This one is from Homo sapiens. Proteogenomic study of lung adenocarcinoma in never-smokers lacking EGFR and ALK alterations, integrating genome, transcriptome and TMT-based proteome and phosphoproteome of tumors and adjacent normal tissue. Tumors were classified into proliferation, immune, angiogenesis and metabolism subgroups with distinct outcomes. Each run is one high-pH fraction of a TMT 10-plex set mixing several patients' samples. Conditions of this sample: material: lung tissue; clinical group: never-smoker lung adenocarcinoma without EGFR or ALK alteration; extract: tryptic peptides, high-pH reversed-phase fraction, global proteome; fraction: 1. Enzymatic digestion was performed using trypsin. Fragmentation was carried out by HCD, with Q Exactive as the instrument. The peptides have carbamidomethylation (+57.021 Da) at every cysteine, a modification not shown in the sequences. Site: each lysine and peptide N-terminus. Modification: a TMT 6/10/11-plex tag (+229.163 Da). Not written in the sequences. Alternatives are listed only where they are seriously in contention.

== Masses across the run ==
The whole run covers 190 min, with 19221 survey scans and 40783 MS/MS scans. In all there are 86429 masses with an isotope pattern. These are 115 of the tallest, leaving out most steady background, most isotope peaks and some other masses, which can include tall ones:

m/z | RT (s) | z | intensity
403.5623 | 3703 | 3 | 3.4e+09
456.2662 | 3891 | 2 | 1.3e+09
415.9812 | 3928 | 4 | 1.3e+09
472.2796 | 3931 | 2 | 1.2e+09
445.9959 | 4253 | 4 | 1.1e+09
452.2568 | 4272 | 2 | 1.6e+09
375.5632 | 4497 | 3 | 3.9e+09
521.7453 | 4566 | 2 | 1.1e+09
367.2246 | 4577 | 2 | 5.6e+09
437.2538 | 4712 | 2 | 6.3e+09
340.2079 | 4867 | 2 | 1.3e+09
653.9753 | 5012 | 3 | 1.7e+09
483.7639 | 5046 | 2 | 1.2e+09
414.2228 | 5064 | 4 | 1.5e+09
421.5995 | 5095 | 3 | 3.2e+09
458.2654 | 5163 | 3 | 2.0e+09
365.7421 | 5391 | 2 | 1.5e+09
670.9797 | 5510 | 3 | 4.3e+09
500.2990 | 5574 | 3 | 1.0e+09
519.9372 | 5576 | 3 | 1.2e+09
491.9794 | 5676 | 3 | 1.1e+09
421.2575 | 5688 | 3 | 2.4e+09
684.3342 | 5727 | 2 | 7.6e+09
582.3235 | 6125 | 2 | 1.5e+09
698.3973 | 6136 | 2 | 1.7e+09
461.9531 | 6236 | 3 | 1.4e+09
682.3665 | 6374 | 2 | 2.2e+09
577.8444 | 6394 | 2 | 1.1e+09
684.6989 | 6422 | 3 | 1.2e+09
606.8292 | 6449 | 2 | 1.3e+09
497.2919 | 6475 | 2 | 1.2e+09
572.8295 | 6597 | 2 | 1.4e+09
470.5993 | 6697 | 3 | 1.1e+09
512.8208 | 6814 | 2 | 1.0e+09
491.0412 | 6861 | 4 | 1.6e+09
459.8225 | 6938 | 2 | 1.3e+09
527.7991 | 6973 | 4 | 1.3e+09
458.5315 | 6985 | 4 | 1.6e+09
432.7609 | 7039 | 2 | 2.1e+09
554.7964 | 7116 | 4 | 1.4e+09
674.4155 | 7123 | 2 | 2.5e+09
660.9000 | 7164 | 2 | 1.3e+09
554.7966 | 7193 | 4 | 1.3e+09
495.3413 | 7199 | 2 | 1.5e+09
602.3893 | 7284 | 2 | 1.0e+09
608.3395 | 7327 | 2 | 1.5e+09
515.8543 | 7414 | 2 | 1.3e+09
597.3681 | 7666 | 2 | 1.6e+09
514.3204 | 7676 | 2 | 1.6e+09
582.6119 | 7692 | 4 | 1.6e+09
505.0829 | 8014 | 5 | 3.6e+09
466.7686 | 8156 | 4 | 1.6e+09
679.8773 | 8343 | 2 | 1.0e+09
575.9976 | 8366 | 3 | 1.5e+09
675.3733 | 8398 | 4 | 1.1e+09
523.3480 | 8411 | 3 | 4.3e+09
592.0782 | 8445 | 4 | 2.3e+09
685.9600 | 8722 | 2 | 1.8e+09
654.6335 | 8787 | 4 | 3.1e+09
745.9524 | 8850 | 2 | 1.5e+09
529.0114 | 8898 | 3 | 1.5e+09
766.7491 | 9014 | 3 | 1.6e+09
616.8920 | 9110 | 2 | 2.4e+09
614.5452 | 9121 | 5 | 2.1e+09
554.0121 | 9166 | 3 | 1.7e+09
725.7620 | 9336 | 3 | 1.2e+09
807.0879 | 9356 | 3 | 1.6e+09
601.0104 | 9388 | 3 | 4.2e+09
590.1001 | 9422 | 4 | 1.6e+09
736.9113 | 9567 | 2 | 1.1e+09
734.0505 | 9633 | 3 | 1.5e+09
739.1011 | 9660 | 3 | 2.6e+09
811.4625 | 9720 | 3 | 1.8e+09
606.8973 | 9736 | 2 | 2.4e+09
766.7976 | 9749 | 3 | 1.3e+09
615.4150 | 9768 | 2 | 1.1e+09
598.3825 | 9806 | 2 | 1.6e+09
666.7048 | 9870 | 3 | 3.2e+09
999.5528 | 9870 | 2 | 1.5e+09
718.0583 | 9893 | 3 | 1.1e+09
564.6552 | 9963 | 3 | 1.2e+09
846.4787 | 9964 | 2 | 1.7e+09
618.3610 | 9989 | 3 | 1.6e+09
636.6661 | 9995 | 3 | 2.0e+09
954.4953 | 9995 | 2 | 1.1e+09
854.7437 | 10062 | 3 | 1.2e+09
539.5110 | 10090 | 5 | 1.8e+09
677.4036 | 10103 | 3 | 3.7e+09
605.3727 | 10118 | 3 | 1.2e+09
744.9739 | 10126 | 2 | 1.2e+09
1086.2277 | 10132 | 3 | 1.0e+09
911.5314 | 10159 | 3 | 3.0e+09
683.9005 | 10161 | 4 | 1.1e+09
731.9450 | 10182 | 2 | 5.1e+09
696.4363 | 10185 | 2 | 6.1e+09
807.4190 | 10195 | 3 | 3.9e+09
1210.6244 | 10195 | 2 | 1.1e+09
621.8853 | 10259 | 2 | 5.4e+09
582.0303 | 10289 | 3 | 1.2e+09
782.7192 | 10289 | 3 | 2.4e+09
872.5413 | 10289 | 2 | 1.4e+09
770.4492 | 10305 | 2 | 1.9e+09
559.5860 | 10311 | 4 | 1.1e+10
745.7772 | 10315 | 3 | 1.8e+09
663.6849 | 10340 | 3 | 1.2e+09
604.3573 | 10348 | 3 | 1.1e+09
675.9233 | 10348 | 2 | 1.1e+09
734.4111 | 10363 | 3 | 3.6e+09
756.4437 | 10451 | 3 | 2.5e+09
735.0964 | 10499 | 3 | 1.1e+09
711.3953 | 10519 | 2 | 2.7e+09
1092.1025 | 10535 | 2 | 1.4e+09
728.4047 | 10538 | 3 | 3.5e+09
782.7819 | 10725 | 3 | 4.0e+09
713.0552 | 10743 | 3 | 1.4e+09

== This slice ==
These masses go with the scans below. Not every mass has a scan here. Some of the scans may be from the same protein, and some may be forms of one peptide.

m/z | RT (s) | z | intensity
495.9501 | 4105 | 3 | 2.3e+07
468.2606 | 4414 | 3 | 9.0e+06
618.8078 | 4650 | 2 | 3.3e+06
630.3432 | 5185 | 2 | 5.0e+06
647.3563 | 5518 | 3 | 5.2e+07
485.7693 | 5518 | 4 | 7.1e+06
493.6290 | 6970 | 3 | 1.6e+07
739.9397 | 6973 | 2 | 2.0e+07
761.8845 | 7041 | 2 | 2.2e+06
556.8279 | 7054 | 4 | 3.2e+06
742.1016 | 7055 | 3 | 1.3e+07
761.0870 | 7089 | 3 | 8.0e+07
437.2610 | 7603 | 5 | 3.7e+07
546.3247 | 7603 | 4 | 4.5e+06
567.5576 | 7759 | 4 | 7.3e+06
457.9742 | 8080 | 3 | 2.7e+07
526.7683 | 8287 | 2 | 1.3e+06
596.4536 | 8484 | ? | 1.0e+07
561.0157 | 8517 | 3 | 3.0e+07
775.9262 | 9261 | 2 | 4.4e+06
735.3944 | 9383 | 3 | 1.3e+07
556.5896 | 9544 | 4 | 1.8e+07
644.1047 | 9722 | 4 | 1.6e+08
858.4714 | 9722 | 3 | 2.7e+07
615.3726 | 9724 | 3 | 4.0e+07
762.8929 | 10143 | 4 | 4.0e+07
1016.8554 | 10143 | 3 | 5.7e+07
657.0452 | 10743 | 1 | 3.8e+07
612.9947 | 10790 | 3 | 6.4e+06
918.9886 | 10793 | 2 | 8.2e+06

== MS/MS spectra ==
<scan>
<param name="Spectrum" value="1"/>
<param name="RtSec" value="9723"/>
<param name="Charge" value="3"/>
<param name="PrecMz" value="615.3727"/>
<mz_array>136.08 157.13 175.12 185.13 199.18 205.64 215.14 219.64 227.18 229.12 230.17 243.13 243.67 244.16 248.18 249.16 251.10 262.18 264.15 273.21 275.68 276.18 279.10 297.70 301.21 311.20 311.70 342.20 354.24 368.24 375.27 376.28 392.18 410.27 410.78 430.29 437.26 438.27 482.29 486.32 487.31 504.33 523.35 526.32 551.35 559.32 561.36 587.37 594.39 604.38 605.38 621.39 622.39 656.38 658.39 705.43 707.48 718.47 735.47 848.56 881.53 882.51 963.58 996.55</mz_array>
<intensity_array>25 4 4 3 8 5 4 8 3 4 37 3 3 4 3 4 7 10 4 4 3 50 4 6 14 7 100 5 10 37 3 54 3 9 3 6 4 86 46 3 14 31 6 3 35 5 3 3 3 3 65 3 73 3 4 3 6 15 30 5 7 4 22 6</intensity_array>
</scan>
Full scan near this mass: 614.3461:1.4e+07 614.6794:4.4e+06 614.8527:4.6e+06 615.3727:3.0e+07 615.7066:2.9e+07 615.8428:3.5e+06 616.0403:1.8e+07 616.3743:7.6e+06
Matches:
1. AHLALIDYLTQK - 0.99
Assigned peaks:
ion	m/z
y1	376.28
y2	504.33
y3	605.38
y4	718.47
y5	881.53
y6	996.55
b1	301.21
b2	438.27
b2++	219.64
b3	551.35
b3++	276.18
b4	622.39
b4++	311.70
b5	735.47
b5++	368.24
b6	848.56
b7	963.58
b7++	482.29
y2-H2O	486.32
y2-NH3	487.31
y2-NH3++	244.16
y3-H2O	587.37
b4-H2O	604.38
a1	273.21
a2	410.27
a3	523.35
a4	594.39
a5	707.48
internal LA-CO	157.13
internal LA	185.13
internal LI-CO	199.18
internal LT	215.14
internal LI	227.18
internal ID	229.12
internal DY-CO	251.10
internal DY	279.10
internal LID	342.20
internal IDY	392.18
immonium Y	136.08
whole tag	230.17

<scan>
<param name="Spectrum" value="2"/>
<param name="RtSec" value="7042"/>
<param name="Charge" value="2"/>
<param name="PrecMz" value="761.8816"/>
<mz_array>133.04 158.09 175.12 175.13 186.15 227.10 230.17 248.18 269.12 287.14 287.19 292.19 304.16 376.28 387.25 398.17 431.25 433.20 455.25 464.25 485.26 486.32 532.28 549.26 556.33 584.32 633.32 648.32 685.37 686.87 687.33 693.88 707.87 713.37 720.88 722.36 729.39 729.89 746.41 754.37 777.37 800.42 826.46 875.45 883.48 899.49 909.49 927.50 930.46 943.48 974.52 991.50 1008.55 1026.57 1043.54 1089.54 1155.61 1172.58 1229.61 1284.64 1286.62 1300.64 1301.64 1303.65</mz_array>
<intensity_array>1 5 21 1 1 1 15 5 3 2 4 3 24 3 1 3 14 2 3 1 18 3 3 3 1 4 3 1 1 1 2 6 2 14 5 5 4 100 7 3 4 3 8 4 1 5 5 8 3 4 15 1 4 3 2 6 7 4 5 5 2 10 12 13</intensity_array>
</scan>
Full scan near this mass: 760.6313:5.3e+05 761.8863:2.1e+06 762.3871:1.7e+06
Matches:
1. GM(ox)DVELTVEER - 0.99
Assigned peaks:
ion	m/z
y1	175.12
y2	304.16
y3	433.20
y4	532.28
y5	633.32
y6	746.41
y7	875.45
y8	974.52
y9	1089.54
b1	287.19
b3	549.26
b4	648.32
b5	777.37
b7	991.50
y1-NH3	158.09
y2-NH3	287.14
y10-CH4SO	1172.58
b3-CH4SO	485.26
b4-CH4SO	584.32
b5-CH4SO	713.37
b6-CH4SO	826.46
b7-CH4SO	927.50
b8-CH4SO	1026.57
b9-CH4SO	1155.61
prec-CH4SO++	729.89
whole tag	230.17

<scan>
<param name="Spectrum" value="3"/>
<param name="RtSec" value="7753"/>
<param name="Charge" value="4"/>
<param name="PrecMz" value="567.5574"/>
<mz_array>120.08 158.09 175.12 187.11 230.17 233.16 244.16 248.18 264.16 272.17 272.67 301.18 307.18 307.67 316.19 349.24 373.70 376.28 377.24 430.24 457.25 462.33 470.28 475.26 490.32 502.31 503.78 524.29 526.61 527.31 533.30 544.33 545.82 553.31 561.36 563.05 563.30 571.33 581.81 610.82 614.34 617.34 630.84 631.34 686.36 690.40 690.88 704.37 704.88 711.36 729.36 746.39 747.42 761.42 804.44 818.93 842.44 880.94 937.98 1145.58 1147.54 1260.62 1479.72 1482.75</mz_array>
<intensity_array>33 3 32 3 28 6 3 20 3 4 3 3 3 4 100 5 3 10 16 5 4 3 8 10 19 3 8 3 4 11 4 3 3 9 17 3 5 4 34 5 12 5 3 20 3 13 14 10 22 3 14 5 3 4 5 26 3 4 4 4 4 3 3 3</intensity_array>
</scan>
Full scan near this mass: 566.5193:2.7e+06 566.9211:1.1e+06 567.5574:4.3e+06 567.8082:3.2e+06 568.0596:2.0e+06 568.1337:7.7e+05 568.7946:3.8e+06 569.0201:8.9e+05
Matches:
1. FIAENSRDVFIDSGGVRR - 0.99
Assigned peaks:
ion	m/z
y1	175.12
y4++	244.16
y5	544.33
y5++	272.67
y6++	316.19
y7	746.39
y7++	373.70
y8++	430.24
y9++	503.78
y10++	553.31
y11++	610.82
y14+++	526.61
b1	377.24
b2	490.32
b3	561.36
b4	690.40
b5	804.44
b7++	524.29
b8++	581.81
b9++	631.34
b10++	704.88
b11++	761.42
b12++	818.93
y1-NH3	158.09
y4-NH3	470.28
y5-NH3	527.31
y5-NH3++	264.16
y6-NH3	614.34
y6-H2O++	307.18
y6-NH3++	307.67
y7-NH3	729.36
y8-NH3	842.44
y16-NH3++	880.94
b8-NH3	1145.58
a1	349.24
a2	462.33
prec-H2O++++	563.05
prec-NH3++++	563.30
immonium F	120.08
whole tag	230.17

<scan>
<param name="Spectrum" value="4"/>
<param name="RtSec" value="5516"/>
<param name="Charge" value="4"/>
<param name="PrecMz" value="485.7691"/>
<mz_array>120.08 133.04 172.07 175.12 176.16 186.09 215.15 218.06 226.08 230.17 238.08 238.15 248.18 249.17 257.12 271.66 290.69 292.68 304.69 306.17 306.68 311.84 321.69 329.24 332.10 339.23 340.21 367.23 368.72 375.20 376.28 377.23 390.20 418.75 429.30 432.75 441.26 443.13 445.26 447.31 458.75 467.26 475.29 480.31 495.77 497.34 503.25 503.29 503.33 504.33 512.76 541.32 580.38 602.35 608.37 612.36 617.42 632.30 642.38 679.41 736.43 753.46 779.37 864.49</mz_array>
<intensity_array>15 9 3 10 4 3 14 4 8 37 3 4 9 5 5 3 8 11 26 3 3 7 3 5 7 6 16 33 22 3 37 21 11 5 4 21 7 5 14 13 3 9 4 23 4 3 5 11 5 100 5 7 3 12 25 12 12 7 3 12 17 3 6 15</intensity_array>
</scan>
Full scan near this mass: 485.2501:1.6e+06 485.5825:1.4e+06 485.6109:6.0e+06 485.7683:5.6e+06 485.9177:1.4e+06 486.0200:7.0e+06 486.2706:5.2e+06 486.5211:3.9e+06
Matches:
1. HIQAGQCGNQIGAK - 0.50
2. HLQAGQCGNQIGAK - 0.50
Mass alone cannot separate the I and L versions.
Assigned peaks for the first candidate:
ion	m/z
y1	376.28
y2	447.31
y3	504.33
y4	617.42
b1	367.23
b2	480.31
b3	608.37
b3++	304.69
b4	679.41
b4++	340.21
b5	736.43
b5++	368.72
b6	864.49
b6++	432.75
b7++	512.76
y2-H2O	429.30
a1	339.23
a3	580.38
internal GN	172.07
internal GQ	186.09
internal CG	218.06
internal QAG	257.12
internal CGN	332.10
immonium C(cam)	133.04
whole tag	230.17

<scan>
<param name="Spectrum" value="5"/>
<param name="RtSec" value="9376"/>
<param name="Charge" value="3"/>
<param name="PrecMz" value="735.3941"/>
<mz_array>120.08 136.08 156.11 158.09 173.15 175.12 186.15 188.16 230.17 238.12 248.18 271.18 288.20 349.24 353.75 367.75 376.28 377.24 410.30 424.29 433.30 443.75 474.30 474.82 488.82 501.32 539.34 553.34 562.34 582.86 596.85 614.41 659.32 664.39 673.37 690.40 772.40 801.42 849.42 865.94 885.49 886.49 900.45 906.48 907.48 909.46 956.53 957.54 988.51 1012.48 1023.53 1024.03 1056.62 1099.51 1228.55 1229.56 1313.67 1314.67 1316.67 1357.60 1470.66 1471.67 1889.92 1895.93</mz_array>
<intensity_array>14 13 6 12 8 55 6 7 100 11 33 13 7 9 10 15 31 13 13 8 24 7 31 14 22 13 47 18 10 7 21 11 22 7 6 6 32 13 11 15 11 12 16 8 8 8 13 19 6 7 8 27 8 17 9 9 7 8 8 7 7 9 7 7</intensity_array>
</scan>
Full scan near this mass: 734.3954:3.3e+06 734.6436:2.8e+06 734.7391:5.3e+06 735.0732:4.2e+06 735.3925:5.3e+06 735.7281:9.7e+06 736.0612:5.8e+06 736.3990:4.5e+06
Matches:
1. FKLEESYDMESVLR - 0.99
Assigned peaks:
ion	m/z
y1	175.12
y2	288.20
y4	474.30
y7	849.42
y8	1012.48
y9	1099.51
y10	1228.55
y11	1357.60
b1	377.24
b2++	367.75
b3++	424.29
b4++	488.82
b5++	553.34
b6++	596.85
b9++	801.42
b10++	865.94
b11++	909.46
y1-NH3	158.09
y2-NH3	271.18
b11-H2O++	900.45
a1	349.24
immonium F	120.08
immonium Y	136.08
whole tag	230.17
y10 iso1	1229.56

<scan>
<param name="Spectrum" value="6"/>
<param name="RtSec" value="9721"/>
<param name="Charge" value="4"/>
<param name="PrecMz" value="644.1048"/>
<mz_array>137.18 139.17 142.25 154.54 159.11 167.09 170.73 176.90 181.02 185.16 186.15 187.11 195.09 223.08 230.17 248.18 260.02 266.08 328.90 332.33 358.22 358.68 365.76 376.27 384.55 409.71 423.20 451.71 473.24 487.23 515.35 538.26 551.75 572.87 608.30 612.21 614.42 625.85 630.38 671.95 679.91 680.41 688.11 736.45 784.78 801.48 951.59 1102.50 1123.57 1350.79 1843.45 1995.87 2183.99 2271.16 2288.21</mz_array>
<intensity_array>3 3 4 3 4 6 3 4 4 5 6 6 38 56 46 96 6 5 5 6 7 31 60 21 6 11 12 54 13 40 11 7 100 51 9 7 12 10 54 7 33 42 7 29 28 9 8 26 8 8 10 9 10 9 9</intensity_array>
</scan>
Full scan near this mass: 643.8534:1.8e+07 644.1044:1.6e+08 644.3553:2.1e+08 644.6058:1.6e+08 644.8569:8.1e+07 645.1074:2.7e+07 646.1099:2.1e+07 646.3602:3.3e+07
Matches:
1. GHYT(fo)EGAELVDSVLDVVRK - 0.85
2. none of these - 0.15
Assigned peaks:
ion	m/z
y1	376.27
y4++	365.76
y8++	572.87
y9++	630.38
y10++	679.91
y11++	736.45
b4++	358.68
b5++	423.20
b6++	451.71
b7++	487.23
b8	1102.50
b8++	551.75
b9++	608.30
y2-NH3	515.35
y3-NH3	614.42
internal SV-CO	159.11
internal SV	187.11
whole tag	230.17
y10++ iso1	680.41

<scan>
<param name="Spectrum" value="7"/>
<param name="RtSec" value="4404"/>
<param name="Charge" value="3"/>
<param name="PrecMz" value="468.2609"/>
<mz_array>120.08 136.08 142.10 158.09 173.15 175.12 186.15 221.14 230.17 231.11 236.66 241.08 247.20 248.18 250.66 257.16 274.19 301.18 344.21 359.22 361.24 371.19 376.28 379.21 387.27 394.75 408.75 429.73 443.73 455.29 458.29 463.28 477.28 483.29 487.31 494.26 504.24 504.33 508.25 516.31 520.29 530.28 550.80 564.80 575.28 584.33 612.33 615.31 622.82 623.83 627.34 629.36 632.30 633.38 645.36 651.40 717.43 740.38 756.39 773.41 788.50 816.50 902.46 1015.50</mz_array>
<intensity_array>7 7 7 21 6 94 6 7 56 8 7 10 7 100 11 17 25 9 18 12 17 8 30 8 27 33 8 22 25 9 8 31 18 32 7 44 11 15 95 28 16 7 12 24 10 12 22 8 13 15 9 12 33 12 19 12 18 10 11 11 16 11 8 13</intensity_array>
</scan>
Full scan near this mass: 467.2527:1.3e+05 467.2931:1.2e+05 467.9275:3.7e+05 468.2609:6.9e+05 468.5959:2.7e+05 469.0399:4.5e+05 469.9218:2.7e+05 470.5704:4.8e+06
Matches:
1. NREQEEIVR via the M+1 peak - 0.99
Assigned peaks:
ion	m/z
y1	175.12
y2	274.19
y3	387.27
y4	516.31
y5	645.36
y6	773.41
y7	902.46
b1	344.21
b2++	250.66
b3	629.36
b4++	379.21
b5++	443.73
b6	1015.50
b6++	508.25
b7++	564.80
y1-NH3	158.09
y2-NH3	257.16
y5-H2O	627.34
y6-NH3	756.39
b2-NH3	483.29
b3-NH3	612.33
b4-NH3	740.38
whole tag	230.17

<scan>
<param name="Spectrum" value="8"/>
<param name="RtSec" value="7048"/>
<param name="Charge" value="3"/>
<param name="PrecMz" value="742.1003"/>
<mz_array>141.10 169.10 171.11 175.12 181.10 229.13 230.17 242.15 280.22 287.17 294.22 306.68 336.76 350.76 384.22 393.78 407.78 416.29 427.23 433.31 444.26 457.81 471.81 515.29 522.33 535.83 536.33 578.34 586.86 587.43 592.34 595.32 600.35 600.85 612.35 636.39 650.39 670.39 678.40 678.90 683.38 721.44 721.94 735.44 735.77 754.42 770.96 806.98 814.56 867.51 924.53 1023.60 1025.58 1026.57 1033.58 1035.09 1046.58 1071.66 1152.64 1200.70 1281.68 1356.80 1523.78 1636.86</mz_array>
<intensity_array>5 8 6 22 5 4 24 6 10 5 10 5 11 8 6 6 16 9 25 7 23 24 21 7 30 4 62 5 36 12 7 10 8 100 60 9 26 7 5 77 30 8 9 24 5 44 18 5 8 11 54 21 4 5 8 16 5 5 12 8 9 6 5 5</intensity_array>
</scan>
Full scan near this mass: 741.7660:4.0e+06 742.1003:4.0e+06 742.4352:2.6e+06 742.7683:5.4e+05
Matches:
1. KINQEEVGLAAPAPTAR via the M+1 peak - 0.99
Assigned peaks:
ion	m/z
y1	175.12
y4	444.26
y5	515.29
y6	612.35
y6++	306.68
y7	683.38
y8	754.42
y9	867.51
y10	924.53
y11	1023.60
y12	1152.64
y13	1281.68
y15	1523.78
y16	1636.86
b1	587.43
b1++	294.22
b2++	350.76
b3	814.56
b3++	407.78
b4++	471.81
b5	1071.66
b5++	536.33
b6	1200.70
b6++	600.85
b7++	650.39
b8	1356.80
b8++	678.90
b9++	735.44
b10++	770.96
y2-NH3	229.13
y4-NH3	427.23
y6-NH3	595.32
b6-NH3++	592.34
b8-NH3++	670.39
prec-H2O+++	735.77
internal AP-CO	141.10
internal AP	169.10
internal GL	171.11
internal GLA	242.15
whole tag	230.17

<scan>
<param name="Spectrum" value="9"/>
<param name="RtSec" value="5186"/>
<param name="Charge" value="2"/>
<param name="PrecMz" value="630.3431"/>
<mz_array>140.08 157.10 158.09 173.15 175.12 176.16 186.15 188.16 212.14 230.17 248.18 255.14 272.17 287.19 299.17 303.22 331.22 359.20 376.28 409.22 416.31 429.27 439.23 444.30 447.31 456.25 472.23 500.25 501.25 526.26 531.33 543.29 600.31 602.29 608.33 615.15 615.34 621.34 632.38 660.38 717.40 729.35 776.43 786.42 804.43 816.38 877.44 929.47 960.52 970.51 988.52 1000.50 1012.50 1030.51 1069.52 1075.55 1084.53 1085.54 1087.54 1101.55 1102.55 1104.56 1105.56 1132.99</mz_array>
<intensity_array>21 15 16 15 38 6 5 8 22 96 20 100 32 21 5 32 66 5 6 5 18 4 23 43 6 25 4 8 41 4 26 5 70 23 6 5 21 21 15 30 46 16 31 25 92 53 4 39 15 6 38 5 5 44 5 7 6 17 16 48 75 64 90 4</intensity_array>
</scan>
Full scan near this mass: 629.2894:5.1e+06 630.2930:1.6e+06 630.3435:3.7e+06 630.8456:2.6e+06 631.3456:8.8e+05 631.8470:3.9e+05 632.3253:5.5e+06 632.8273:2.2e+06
Matches:
1. TISEGSPSPR - 0.99
Assigned peaks:
ion	m/z
y1	175.12
y2	272.17
y3	359.20
y4	456.25
y5	543.29
y6	600.31
y7	729.35
y8	816.38
y9	929.47
b1	331.22
b2	444.30
b3	531.33
b4	660.38
b5	717.40
b6	804.43
b8	988.52
y1-NH3	158.09
y2-NH3	255.14
y4-NH3	439.23
y5-NH3	526.26
b6-H2O	786.42
a1	303.22
a2	416.31
a4	632.38
a6	776.43
a8	960.52
prec-H2O++	621.34
whole tag	230.17

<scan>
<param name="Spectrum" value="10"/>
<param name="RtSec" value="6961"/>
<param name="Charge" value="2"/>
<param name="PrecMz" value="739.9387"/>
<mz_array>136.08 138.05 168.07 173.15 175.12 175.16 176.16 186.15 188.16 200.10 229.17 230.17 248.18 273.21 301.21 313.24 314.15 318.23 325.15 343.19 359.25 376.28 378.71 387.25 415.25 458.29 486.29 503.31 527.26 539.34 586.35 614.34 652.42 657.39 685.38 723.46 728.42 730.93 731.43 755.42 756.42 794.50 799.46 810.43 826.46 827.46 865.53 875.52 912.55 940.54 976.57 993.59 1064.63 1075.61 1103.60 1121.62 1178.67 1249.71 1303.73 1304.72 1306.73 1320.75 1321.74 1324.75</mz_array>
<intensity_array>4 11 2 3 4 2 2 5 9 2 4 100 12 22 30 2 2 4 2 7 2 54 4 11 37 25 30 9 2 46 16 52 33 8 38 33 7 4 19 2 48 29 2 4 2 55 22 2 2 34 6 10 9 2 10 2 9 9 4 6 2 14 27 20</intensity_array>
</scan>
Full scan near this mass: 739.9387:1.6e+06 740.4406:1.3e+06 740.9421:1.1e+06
Matches:
1. ANAQAAALYK - 0.99
Assigned peaks:
ion	m/z
y1	376.28
y2	539.34
y3	652.42
y4	723.46
y5	794.50
y6	865.53
y7	993.59
y8	1064.63
y9	1178.67
b1	301.21
b2	415.25
b3	486.29
b4	614.34
b5	685.38
b6	756.42
b7	827.46
b8	940.54
b9	1103.60
y1-NH3	359.25
y7-NH3	976.57
b7-NH3	810.43
a1	273.21
a2	387.25
a3	458.29
a4	586.35
a5	657.39
a6	728.42
a7	799.46
a8	912.55
a9	1075.61
prec-H2O++	730.93
prec-NH3++	731.43
internal AQ	200.10
internal NAQ	314.15
immonium Y	136.08
whole tag	230.17

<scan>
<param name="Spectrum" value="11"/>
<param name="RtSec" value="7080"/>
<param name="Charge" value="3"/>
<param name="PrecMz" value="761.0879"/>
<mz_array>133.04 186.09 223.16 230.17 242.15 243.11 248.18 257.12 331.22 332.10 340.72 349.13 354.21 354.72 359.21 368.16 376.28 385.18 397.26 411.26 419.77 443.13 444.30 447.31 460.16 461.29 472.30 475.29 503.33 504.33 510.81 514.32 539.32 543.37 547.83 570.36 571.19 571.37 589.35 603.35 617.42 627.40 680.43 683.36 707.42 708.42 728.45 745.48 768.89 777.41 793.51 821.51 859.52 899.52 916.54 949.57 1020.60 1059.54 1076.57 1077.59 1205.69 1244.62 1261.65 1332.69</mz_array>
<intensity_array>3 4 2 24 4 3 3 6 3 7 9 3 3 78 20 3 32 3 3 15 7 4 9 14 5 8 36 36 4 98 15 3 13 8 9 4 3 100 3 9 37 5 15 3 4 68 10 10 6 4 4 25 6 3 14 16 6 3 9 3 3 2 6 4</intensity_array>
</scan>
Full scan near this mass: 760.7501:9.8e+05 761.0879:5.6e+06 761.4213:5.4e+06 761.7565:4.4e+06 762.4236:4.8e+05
Matches:
1. EIVHIQAGQCGNQIGAK - 0.50
2. EIVHLQAGQCGNQIGAK - 0.50
Mass alone cannot separate the I and L versions.
Assigned peaks for the first candidate:
ion	m/z
y1	376.28
y2	447.31
y3	504.33
y4	617.42
y5	745.48
y6	859.52
y7	916.54
y8	1076.57
y10	1261.65
y11	1332.69
b1	359.21
b2	472.30
b3	571.37
b4	708.42
b4++	354.72
b5	821.51
b5++	411.26
b6	949.57
b6++	475.29
b7	1020.60
b7++	510.81
b8++	539.32
b9	1205.69
b9++	603.35
b10++	683.36
b12++	768.89
y5-NH3	728.45
y7-NH3	899.52
y8-NH3	1059.54
y10-NH3	1244.62
a1	331.22
a2	444.30
a3	543.37
a4	680.43
a5	793.51
internal GQ	186.09
internal IQ	242.15
internal NQ	243.11
internal QAG	257.12
internal CGN	332.10
internal QAGQ	385.18
internal QCGN	460.16
immonium C(cam)	133.04
whole tag	230.17

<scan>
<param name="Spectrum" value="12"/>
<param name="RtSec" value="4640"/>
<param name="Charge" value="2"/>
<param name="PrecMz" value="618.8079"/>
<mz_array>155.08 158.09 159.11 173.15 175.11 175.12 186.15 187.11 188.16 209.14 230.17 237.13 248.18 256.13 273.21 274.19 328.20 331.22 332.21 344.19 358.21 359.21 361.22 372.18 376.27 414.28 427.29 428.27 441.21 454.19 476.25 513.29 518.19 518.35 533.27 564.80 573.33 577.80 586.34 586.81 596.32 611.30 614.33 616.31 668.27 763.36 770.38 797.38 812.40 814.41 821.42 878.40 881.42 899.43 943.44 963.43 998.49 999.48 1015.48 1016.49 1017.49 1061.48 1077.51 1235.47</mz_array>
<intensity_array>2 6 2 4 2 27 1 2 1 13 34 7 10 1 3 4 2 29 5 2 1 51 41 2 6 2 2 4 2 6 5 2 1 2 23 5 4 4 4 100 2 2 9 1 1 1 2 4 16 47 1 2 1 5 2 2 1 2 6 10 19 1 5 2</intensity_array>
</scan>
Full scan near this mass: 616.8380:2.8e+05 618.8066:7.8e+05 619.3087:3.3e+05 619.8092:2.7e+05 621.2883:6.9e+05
Matches:
1. EPGTM(ox)DSVR - 0.99
Assigned peaks:
ion	m/z
y1	175.12
y2	274.19
y3	361.22
y4	476.25
y8	878.40
b1	359.21
b3	513.29
b4	614.33
b7	963.43
y1-NH3	158.09
y3-NH3	344.19
y8-CH4SO	814.41
b4-H2O	596.32
b6-CH4SO	812.40
b7-CH4SO	899.43
a1	331.22
a2	428.27
a4	586.34
prec-CH4SO++	586.81
internal PGT	256.13
internal PGTM(ox)D	518.19
whole tag	230.17

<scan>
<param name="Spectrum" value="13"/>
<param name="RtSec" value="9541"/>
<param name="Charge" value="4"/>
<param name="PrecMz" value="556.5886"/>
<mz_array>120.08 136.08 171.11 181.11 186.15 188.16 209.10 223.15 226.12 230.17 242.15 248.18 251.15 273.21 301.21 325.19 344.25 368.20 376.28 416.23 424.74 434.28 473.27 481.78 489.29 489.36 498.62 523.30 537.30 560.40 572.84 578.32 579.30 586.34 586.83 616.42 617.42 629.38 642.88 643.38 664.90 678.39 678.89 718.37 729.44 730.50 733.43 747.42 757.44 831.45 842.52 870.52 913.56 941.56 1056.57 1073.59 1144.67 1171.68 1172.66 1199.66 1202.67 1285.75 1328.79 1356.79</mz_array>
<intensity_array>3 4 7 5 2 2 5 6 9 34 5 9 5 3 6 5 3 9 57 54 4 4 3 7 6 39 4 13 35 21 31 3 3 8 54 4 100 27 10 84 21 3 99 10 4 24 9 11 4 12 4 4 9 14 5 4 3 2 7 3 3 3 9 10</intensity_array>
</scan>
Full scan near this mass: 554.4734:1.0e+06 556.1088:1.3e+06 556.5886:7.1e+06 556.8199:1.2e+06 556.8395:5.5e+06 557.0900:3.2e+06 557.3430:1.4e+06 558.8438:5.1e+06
Matches:
1. ADYRLPQVLAHLGALK - 0.99
Assigned peaks:
ion	m/z
y1	376.28
y2	489.36
y3	560.40
y4	617.42
y5	730.50
y6++	434.28
b1	301.21
b2	416.23
b3	579.30
b4++	368.20
b5++	424.74
b6++	473.27
b7	1073.59
b7++	537.30
b8	1172.66
b8++	586.83
b9	1285.75
b9++	643.38
b10	1356.79
b10++	678.89
b11++	747.42
b11+++	498.62
b4-NH3	718.37
b5-NH3	831.45
b7-NH3	1056.57
b8-NH3++	578.32
a1	273.21
a8	1144.67
a10	1328.79
internal LG	171.11
internal AH-CO	181.11
internal AH	209.10
internal HL-CO	223.15
internal PQ	226.12
internal LGA	242.15
internal HL	251.15
internal PQV	325.19
immonium Y	136.08
whole tag	230.17

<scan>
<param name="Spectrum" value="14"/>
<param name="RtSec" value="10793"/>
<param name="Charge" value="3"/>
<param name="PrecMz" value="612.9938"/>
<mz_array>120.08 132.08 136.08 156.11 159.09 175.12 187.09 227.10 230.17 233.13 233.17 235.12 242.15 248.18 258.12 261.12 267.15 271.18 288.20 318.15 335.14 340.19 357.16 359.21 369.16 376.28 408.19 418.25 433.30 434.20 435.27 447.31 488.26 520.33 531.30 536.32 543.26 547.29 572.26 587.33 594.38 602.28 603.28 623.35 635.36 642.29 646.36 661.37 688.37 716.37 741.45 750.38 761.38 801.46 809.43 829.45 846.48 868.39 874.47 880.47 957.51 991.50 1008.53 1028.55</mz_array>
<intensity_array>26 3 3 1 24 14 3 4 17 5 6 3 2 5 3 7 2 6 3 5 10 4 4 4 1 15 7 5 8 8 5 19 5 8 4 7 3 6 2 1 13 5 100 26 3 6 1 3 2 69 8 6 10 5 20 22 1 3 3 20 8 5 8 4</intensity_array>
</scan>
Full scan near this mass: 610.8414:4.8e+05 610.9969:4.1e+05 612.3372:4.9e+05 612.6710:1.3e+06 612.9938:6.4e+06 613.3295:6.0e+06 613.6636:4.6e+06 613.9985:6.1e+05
Matches:
1. EEDLLQAWSTFIR - 0.99
Assigned peaks:
ion	m/z
y1	175.12
y2	288.20
y3	435.27
y4	536.32
y5	623.35
y6	809.43
y7	880.47
y8	1008.53
b1	359.21
b2	488.26
b3	603.28
b4	716.37
b5	829.45
b6	957.51
b7	1028.55
y2-NH3	271.18
y3-NH3	418.25
y8-NH3	991.50
a5	801.46
internal LQ	242.15
internal AW	258.12
immonium F	120.08
immonium W	159.09
whole tag	230.17

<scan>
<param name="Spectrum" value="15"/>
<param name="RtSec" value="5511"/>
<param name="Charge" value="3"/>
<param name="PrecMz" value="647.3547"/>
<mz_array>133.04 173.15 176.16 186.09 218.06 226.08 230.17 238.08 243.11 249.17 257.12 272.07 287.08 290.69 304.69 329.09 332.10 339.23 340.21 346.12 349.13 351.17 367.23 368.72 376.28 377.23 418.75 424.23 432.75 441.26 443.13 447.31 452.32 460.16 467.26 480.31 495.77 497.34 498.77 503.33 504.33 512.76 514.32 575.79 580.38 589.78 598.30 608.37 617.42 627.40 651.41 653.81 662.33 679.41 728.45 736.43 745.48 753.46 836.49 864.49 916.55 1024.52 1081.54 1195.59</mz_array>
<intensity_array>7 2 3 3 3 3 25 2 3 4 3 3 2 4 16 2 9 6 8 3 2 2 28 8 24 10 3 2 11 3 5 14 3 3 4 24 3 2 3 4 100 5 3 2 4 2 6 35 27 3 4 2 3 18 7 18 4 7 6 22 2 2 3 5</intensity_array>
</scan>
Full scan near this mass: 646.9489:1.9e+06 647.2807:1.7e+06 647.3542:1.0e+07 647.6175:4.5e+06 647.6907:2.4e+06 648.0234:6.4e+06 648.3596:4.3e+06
Matches:
1. HIQAGQCGNQIGAK - 0.50
2. HLQAGQCGNQIGAK - 0.50
Mass alone cannot separate the I and L versions.
Assigned peaks for the first candidate:
ion	m/z
y1	376.28
y2	447.31
y3	504.33
y4	617.42
y5	745.48
y7	916.55
b1	367.23
b2	480.31
b3	608.37
b3++	304.69
b4	679.41
b4++	340.21
b5	736.43
b5++	368.72
b6	864.49
b6++	432.75
b7	1024.52
b7++	512.76
b8	1081.54
b9	1195.59
b9++	598.30
b10++	662.33
y5-NH3	728.45
b6-NH3++	424.23
b9-NH3++	589.78
b10-NH3++	653.81
a1	339.23
a2	452.32
a3	580.38
a4	651.41
a6	836.49
internal GQ	186.09
internal CG	218.06
internal NQ	243.11
internal QAG	257.12
internal CGN	332.10
internal GQC	346.12
internal QCGN	460.16
immonium C(cam)	133.04
whole tag	230.17

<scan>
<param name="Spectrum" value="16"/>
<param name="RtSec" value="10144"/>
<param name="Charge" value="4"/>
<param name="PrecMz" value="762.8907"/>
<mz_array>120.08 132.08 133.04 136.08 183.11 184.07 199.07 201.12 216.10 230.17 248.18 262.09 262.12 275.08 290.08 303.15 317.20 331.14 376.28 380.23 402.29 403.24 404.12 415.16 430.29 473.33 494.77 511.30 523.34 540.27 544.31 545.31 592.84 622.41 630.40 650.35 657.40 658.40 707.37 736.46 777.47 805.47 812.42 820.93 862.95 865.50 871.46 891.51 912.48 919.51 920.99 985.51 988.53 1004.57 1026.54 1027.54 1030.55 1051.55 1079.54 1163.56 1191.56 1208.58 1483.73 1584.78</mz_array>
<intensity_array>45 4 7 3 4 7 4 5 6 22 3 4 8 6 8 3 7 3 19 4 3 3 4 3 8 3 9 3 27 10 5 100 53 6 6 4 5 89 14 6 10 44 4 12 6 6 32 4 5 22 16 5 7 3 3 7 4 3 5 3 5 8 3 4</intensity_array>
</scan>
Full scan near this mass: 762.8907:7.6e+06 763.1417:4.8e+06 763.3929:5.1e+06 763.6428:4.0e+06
Matches:
1. SLDLFNCEVTNLNDYRENVFK - 0.99
Assigned peaks:
ion	m/z
y1	376.28
y2	523.34
y3	622.41
y4	736.46
y5	865.50
y6++	511.30
y7++	592.84
y8++	650.35
y9++	707.37
y11++	820.93
y12++	871.46
y13++	920.99
y14++	985.51
b1	317.20
b2	430.29
b3	545.31
b4	658.40
b5	805.47
b6	919.51
b7	1079.54
b8	1208.58
y6-NH3	1004.57
y11-NH3++	812.42
y12-NH3++	862.95
y13-NH3++	912.48
b8-NH3	1191.56
a2	402.29
a4	630.40
a5	777.47
a6	891.51
a7	1051.55
internal VT-H2O	183.11
internal VT	201.12
internal TN	216.10
internal CE-CO	262.09
internal FN	262.12
internal NC	275.08
internal CE	290.08
internal NCE	404.12
immonium F	120.08
immonium C(cam)	133.04
immonium Y	136.08
whole tag	230.17

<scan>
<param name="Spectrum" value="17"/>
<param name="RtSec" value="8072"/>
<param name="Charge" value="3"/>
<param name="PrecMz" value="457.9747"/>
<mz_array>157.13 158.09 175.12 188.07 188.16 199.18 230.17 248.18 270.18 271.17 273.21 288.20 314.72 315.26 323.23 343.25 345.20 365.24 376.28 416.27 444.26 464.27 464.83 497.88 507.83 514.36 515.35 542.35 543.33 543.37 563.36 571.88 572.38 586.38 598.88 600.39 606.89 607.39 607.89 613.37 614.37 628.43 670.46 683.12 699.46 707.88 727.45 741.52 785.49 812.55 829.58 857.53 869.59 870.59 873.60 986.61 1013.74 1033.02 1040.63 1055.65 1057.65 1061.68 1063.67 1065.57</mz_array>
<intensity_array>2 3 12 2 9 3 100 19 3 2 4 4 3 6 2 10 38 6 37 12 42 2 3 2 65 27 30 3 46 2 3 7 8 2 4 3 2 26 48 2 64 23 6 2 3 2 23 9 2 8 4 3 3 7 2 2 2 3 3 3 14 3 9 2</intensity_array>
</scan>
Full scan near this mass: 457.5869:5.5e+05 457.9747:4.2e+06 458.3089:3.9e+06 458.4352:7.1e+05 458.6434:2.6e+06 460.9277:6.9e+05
Matches:
1. DVVALIRK - 0.99
Assigned peaks:
ion	m/z
y1	376.28
y3++	323.23
y5	829.58
y6++	464.83
y7++	514.36
b1	345.20
b2	444.26
b3	543.33
b4	614.37
b5	727.45
y3-NH3	628.43
y3-NH3++	314.72
y4-NH3	741.52
y5-NH3	812.55
a2	416.27
a4	586.38
a5	699.46
internal VVA	270.18
whole tag	230.17

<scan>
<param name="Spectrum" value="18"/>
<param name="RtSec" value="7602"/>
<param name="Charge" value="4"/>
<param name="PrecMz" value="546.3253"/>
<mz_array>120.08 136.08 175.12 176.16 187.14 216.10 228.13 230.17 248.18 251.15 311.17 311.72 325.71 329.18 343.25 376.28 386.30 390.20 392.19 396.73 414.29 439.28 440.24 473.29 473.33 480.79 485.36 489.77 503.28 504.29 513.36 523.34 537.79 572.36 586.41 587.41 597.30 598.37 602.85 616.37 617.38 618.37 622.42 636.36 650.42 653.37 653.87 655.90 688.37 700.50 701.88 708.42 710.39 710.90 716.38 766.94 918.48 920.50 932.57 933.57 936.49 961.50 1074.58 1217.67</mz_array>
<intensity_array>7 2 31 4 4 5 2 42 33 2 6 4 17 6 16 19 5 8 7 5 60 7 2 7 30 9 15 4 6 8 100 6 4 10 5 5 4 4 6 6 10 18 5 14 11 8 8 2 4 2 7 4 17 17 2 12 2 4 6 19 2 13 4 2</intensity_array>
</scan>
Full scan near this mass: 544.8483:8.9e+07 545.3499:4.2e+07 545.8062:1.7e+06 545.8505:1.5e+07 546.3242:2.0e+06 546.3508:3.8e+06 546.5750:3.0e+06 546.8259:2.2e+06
Matches:
1. LAVHLNTLLGERPVQHR - 0.99
Assigned peaks:
ion	m/z
y1	175.12
y3	440.24
y5	636.36
y6++	396.73
y8++	489.77
y10++	602.85
y11++	653.37
y12++	710.39
y13++	766.94
b1	343.25
b2	414.29
b3	513.36
b4	650.42
b4++	325.71
b6++	439.28
y8-NH3	961.50
y9-NH3	1074.58
y9-NH3++	537.79
y12-NH3++	701.88
b7-H2O++	480.79
a2	386.30
a3	485.36
a4	622.42
internal NT	216.10
internal LN	228.13
internal HL	251.15
internal LNT-H2O	311.17
internal LNT	329.18
whole tag	230.17
y11++ iso1	653.87
y12++ iso1	710.90

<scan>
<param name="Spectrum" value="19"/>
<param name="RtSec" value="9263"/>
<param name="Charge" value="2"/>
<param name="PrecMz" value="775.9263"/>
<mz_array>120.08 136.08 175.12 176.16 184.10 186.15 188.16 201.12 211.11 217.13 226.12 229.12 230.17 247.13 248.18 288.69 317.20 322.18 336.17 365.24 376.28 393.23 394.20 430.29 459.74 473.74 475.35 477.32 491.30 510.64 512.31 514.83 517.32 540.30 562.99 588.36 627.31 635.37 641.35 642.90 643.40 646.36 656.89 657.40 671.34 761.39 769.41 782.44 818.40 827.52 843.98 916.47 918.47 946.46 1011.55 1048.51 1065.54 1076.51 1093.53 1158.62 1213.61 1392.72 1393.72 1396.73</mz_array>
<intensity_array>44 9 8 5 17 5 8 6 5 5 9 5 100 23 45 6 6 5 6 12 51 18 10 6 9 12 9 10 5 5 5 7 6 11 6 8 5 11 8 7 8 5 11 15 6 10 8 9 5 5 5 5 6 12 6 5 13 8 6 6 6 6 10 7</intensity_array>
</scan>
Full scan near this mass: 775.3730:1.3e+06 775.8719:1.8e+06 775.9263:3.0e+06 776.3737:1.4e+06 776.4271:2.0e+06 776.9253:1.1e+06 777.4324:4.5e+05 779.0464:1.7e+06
Matches:
1. YFTQFCVK - 0.99
Assigned peaks:
ion	m/z
y1	376.28
y2	475.35
y3	635.37
y4	782.44
y6	1011.55
y7	1158.62
b1	393.23
b2	540.30
b3	641.35
b4	769.41
b5	916.47
b6	1076.51
a1	365.24
a2	512.31
a6	1048.51
immonium F	120.08
immonium Y	136.08
whole tag	230.17

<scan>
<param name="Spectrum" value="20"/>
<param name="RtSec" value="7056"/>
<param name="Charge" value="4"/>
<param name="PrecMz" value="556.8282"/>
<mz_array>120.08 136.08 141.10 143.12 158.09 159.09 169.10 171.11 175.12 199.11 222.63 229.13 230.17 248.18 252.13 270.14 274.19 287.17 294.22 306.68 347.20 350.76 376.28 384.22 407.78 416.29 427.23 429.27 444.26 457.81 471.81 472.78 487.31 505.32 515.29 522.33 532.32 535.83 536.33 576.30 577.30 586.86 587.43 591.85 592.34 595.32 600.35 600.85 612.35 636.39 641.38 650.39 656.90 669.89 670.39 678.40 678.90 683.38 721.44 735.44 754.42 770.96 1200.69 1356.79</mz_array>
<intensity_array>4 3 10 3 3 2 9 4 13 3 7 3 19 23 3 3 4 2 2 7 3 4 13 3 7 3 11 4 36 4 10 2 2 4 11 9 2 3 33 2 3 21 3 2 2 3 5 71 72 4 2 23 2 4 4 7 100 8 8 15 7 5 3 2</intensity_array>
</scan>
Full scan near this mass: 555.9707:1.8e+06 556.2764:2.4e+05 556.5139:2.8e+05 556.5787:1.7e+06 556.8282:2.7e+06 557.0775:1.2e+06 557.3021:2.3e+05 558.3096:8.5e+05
Matches:
1. KINQEEVGLAAPAPTAR via the M+1 peak - 0.99
Assigned peaks:
ion	m/z
y1	175.12
y3	347.20
y4	444.26
y4++	222.63
y5	515.29
y6	612.35
y6++	306.68
y7	683.38
y8	754.42
b1	587.43
b1++	294.22
b2++	350.76
b3++	407.78
b4++	471.81
b5++	536.33
b6	1200.69
b6++	600.85
b7++	650.39
b8	1356.79
b8++	678.90
b9++	735.44
b10++	770.96
y1-NH3	158.09
y2-NH3	229.13
y4-NH3	427.23
y6-NH3	595.32
b6-H2O++	591.85
b6-NH3++	592.34
b7-H2O++	641.38
b8-H2O++	669.89
b8-NH3++	670.39
internal AP-CO	141.10
internal GL-CO	143.12
internal AP	169.10
internal GL	171.11
internal PT	199.11
internal APT-H2O	252.13
internal APT	270.14
whole tag	230.17

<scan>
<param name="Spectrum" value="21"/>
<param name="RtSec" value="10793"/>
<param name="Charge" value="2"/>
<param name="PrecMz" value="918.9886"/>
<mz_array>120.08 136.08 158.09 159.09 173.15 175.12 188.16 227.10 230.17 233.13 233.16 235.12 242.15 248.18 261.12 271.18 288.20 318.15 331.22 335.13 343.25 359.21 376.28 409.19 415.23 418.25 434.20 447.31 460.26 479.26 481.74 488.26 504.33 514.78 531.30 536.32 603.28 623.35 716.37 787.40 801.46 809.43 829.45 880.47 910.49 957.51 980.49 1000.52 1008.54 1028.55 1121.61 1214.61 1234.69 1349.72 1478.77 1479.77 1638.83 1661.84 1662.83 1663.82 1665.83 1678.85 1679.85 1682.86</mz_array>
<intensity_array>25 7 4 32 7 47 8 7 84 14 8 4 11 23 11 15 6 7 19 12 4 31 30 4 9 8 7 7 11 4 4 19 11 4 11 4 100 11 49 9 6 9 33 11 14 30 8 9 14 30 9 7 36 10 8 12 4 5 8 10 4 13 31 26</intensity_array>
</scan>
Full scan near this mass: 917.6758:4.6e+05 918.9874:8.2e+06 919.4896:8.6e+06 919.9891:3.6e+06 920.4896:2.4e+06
The same neutral mass as scan 14, in a different charge state and at about the same time. Recurring here: that scan's b7, y1, y2, y4, y5, y6, y7 and y8.
Matches:
1. EEDLLQAWSTFIR - 0.99
Assigned peaks:
ion	m/z
y1	175.12
y2	288.20
y4	536.32
y5	623.35
y6	809.43
y7	880.47
y8	1008.54
y9	1121.61
y10	1234.69
y11	1349.72
y12	1478.77
b1	359.21
b2	488.26
b3	603.28
b4	716.37
b5	829.45
b6	957.51
b7	1028.55
y1-NH3	158.09
y2-NH3	271.18
y3-NH3	418.25
a1	331.22
a2	460.26
a5	801.46
internal LQ	242.15
immonium F	120.08
immonium W	159.09
whole tag	230.17
y12 iso1	1479.77

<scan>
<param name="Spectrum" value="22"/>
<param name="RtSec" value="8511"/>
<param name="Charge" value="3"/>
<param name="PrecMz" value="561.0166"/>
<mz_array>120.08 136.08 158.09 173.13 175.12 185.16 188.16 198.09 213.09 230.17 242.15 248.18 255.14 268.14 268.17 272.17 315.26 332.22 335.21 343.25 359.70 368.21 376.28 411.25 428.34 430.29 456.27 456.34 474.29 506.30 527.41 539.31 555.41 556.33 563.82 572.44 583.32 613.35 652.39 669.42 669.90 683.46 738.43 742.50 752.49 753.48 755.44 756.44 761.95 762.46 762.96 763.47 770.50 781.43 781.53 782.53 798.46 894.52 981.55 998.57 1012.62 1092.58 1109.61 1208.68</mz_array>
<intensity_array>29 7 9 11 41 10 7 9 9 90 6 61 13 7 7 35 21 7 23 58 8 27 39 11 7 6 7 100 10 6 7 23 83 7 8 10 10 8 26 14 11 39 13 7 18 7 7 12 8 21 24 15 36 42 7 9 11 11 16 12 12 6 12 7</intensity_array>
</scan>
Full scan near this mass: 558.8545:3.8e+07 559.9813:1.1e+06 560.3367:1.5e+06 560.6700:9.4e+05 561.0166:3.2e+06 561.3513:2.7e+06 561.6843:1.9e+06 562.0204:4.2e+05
Matches:
1. LLVQSIELQRPR - 0.99
Assigned peaks:
ion	m/z
y1	175.12
y2	272.17
y4	556.33
y5	669.42
y5++	335.21
y6	798.46
y7++	456.27
y8	998.57
y9++	563.82
y10++	613.35
y11++	669.90
b1	343.25
b2	456.34
b3	555.41
b4	683.46
b5	770.50
b7	1012.62
y1-NH3	158.09
y2-NH3	255.14
y3-NH3	411.25
y4-NH3	539.31
y5-NH3	652.39
y6-NH3	781.43
y7-NH3	894.52
y8-NH3	981.55
y9-NH3	1109.61
y10-NH3	1208.68
b5-H2O	752.49
a1	315.26
a2	428.34
a3	527.41
a5	742.50
internal LQ	242.15
whole tag	230.17

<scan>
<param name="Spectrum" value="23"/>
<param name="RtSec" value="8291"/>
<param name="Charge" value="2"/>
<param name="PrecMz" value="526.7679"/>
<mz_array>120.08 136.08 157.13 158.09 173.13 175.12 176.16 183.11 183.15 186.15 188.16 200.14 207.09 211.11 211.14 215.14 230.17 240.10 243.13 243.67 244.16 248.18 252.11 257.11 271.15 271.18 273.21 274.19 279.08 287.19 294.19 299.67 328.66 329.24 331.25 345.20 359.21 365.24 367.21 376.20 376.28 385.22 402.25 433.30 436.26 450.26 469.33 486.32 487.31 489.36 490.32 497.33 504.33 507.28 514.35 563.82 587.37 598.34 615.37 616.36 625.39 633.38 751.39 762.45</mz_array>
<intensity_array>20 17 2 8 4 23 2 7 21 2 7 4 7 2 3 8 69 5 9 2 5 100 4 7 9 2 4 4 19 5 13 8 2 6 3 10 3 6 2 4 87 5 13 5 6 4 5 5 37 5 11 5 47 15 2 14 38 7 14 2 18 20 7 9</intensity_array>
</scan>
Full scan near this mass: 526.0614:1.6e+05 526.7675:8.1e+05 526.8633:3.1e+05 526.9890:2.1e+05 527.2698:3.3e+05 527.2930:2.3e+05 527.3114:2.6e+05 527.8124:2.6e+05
Matches: unassigned

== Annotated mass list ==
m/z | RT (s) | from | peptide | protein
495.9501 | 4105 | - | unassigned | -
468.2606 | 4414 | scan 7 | NREQEEIVR via the M+1 peak | ITSN2
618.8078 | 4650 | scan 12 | EPGTM(ox)DSVR | TUBB (or a close relative)
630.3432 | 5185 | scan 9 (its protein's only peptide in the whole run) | TISEGSPSPR | ARSB (rests on one peptide)
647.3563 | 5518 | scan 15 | HIQAGQCGNQIGAK (I or L uncertain) | TUBB (or a close relative)
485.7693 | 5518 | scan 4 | HIQAGQCGNQIGAK (I or L uncertain) | TUBB (or a close relative)
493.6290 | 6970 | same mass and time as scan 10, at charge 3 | ANAQAAALYK | CAPG
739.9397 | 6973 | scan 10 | ANAQAAALYK | CAPG
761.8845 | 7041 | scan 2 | GM(ox)DVELTVEER | YWHAE
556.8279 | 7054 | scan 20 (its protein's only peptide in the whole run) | KINQEEVGLAAPAPTAR via the M+1 peak | MNDA (rests on one peptide)
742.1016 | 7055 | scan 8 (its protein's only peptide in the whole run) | KINQEEVGLAAPAPTAR via the M+1 peak | MNDA (rests on one peptide)
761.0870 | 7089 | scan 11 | EIVHIQAGQCGNQIGAK (I or L uncertain) | TUBB (or a close relative)
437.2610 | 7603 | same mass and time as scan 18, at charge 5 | LAVHLNTLLGERPVQHR | CAPG
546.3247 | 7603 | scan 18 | LAVHLNTLLGERPVQHR | CAPG
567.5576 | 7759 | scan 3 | FIAENSRDVFIDSGGVRR | QNG1
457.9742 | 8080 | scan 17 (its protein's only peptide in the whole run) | DVVALIRK | HK2 (rests on one peptide)
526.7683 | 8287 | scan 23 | unassigned | -
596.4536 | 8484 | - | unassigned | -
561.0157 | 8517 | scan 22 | LLVQSIELQRPR | VPS39
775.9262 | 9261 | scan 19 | YFTQFCVK | VPS53
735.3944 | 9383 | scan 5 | FKLEESYDMESVLR | SERPINB6
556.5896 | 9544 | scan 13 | ADYRLPQVLAHLGALK | QNG1
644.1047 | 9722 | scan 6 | GHYT(fo)EGAELVDSVLDVVRK | TUBB (or a close relative)
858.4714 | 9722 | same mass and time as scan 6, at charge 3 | GHYT(fo)EGAELVDSVLDVVRK | TUBB (or a close relative)
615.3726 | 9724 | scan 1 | AHLALIDYLTQK | VPS39
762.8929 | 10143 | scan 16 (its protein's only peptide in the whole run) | SLDLFNCEVTNLNDYRENVFK | ANP32A (rests on one peptide)
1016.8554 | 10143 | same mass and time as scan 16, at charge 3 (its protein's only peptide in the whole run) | SLDLFNCEVTNLNDYRENVFK | ANP32A (rests on one peptide)
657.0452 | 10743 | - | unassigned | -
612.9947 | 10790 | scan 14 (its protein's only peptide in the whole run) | EEDLLQAWSTFIR | POLD1 (rests on one peptide)
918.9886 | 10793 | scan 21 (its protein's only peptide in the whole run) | EEDLLQAWSTFIR | POLD1 (rests on one peptide)

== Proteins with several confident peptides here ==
- Scans 1 and 22: 2 peptides of Vam6/Vps39-like protein (VPS39, Q96JC1). These scans cover residues 274-285 and 412-423 of its 886 residues.
- Scans 3 and 13: 2 peptides of Queuosine 5'-phosphate N-glycosylase/hydrolase (QNG1, Q5T6V5). These scans cover residues 13-30 and 238-253 of its 341 residues.
- Scans 4, 6, 11, 12 and 15: 4 peptides of Tubulin beta chain (TUBB, P07437). These scans cover residues 3-19, 69-77 and 104-122 of its 444 residues. Each could also come from a close relative.
- Scans 10 and 18: 2 peptides of Macrophage-capping protein (CAPG, P40121). These scans cover residues 80-96 and 244-253 of its 348 residues.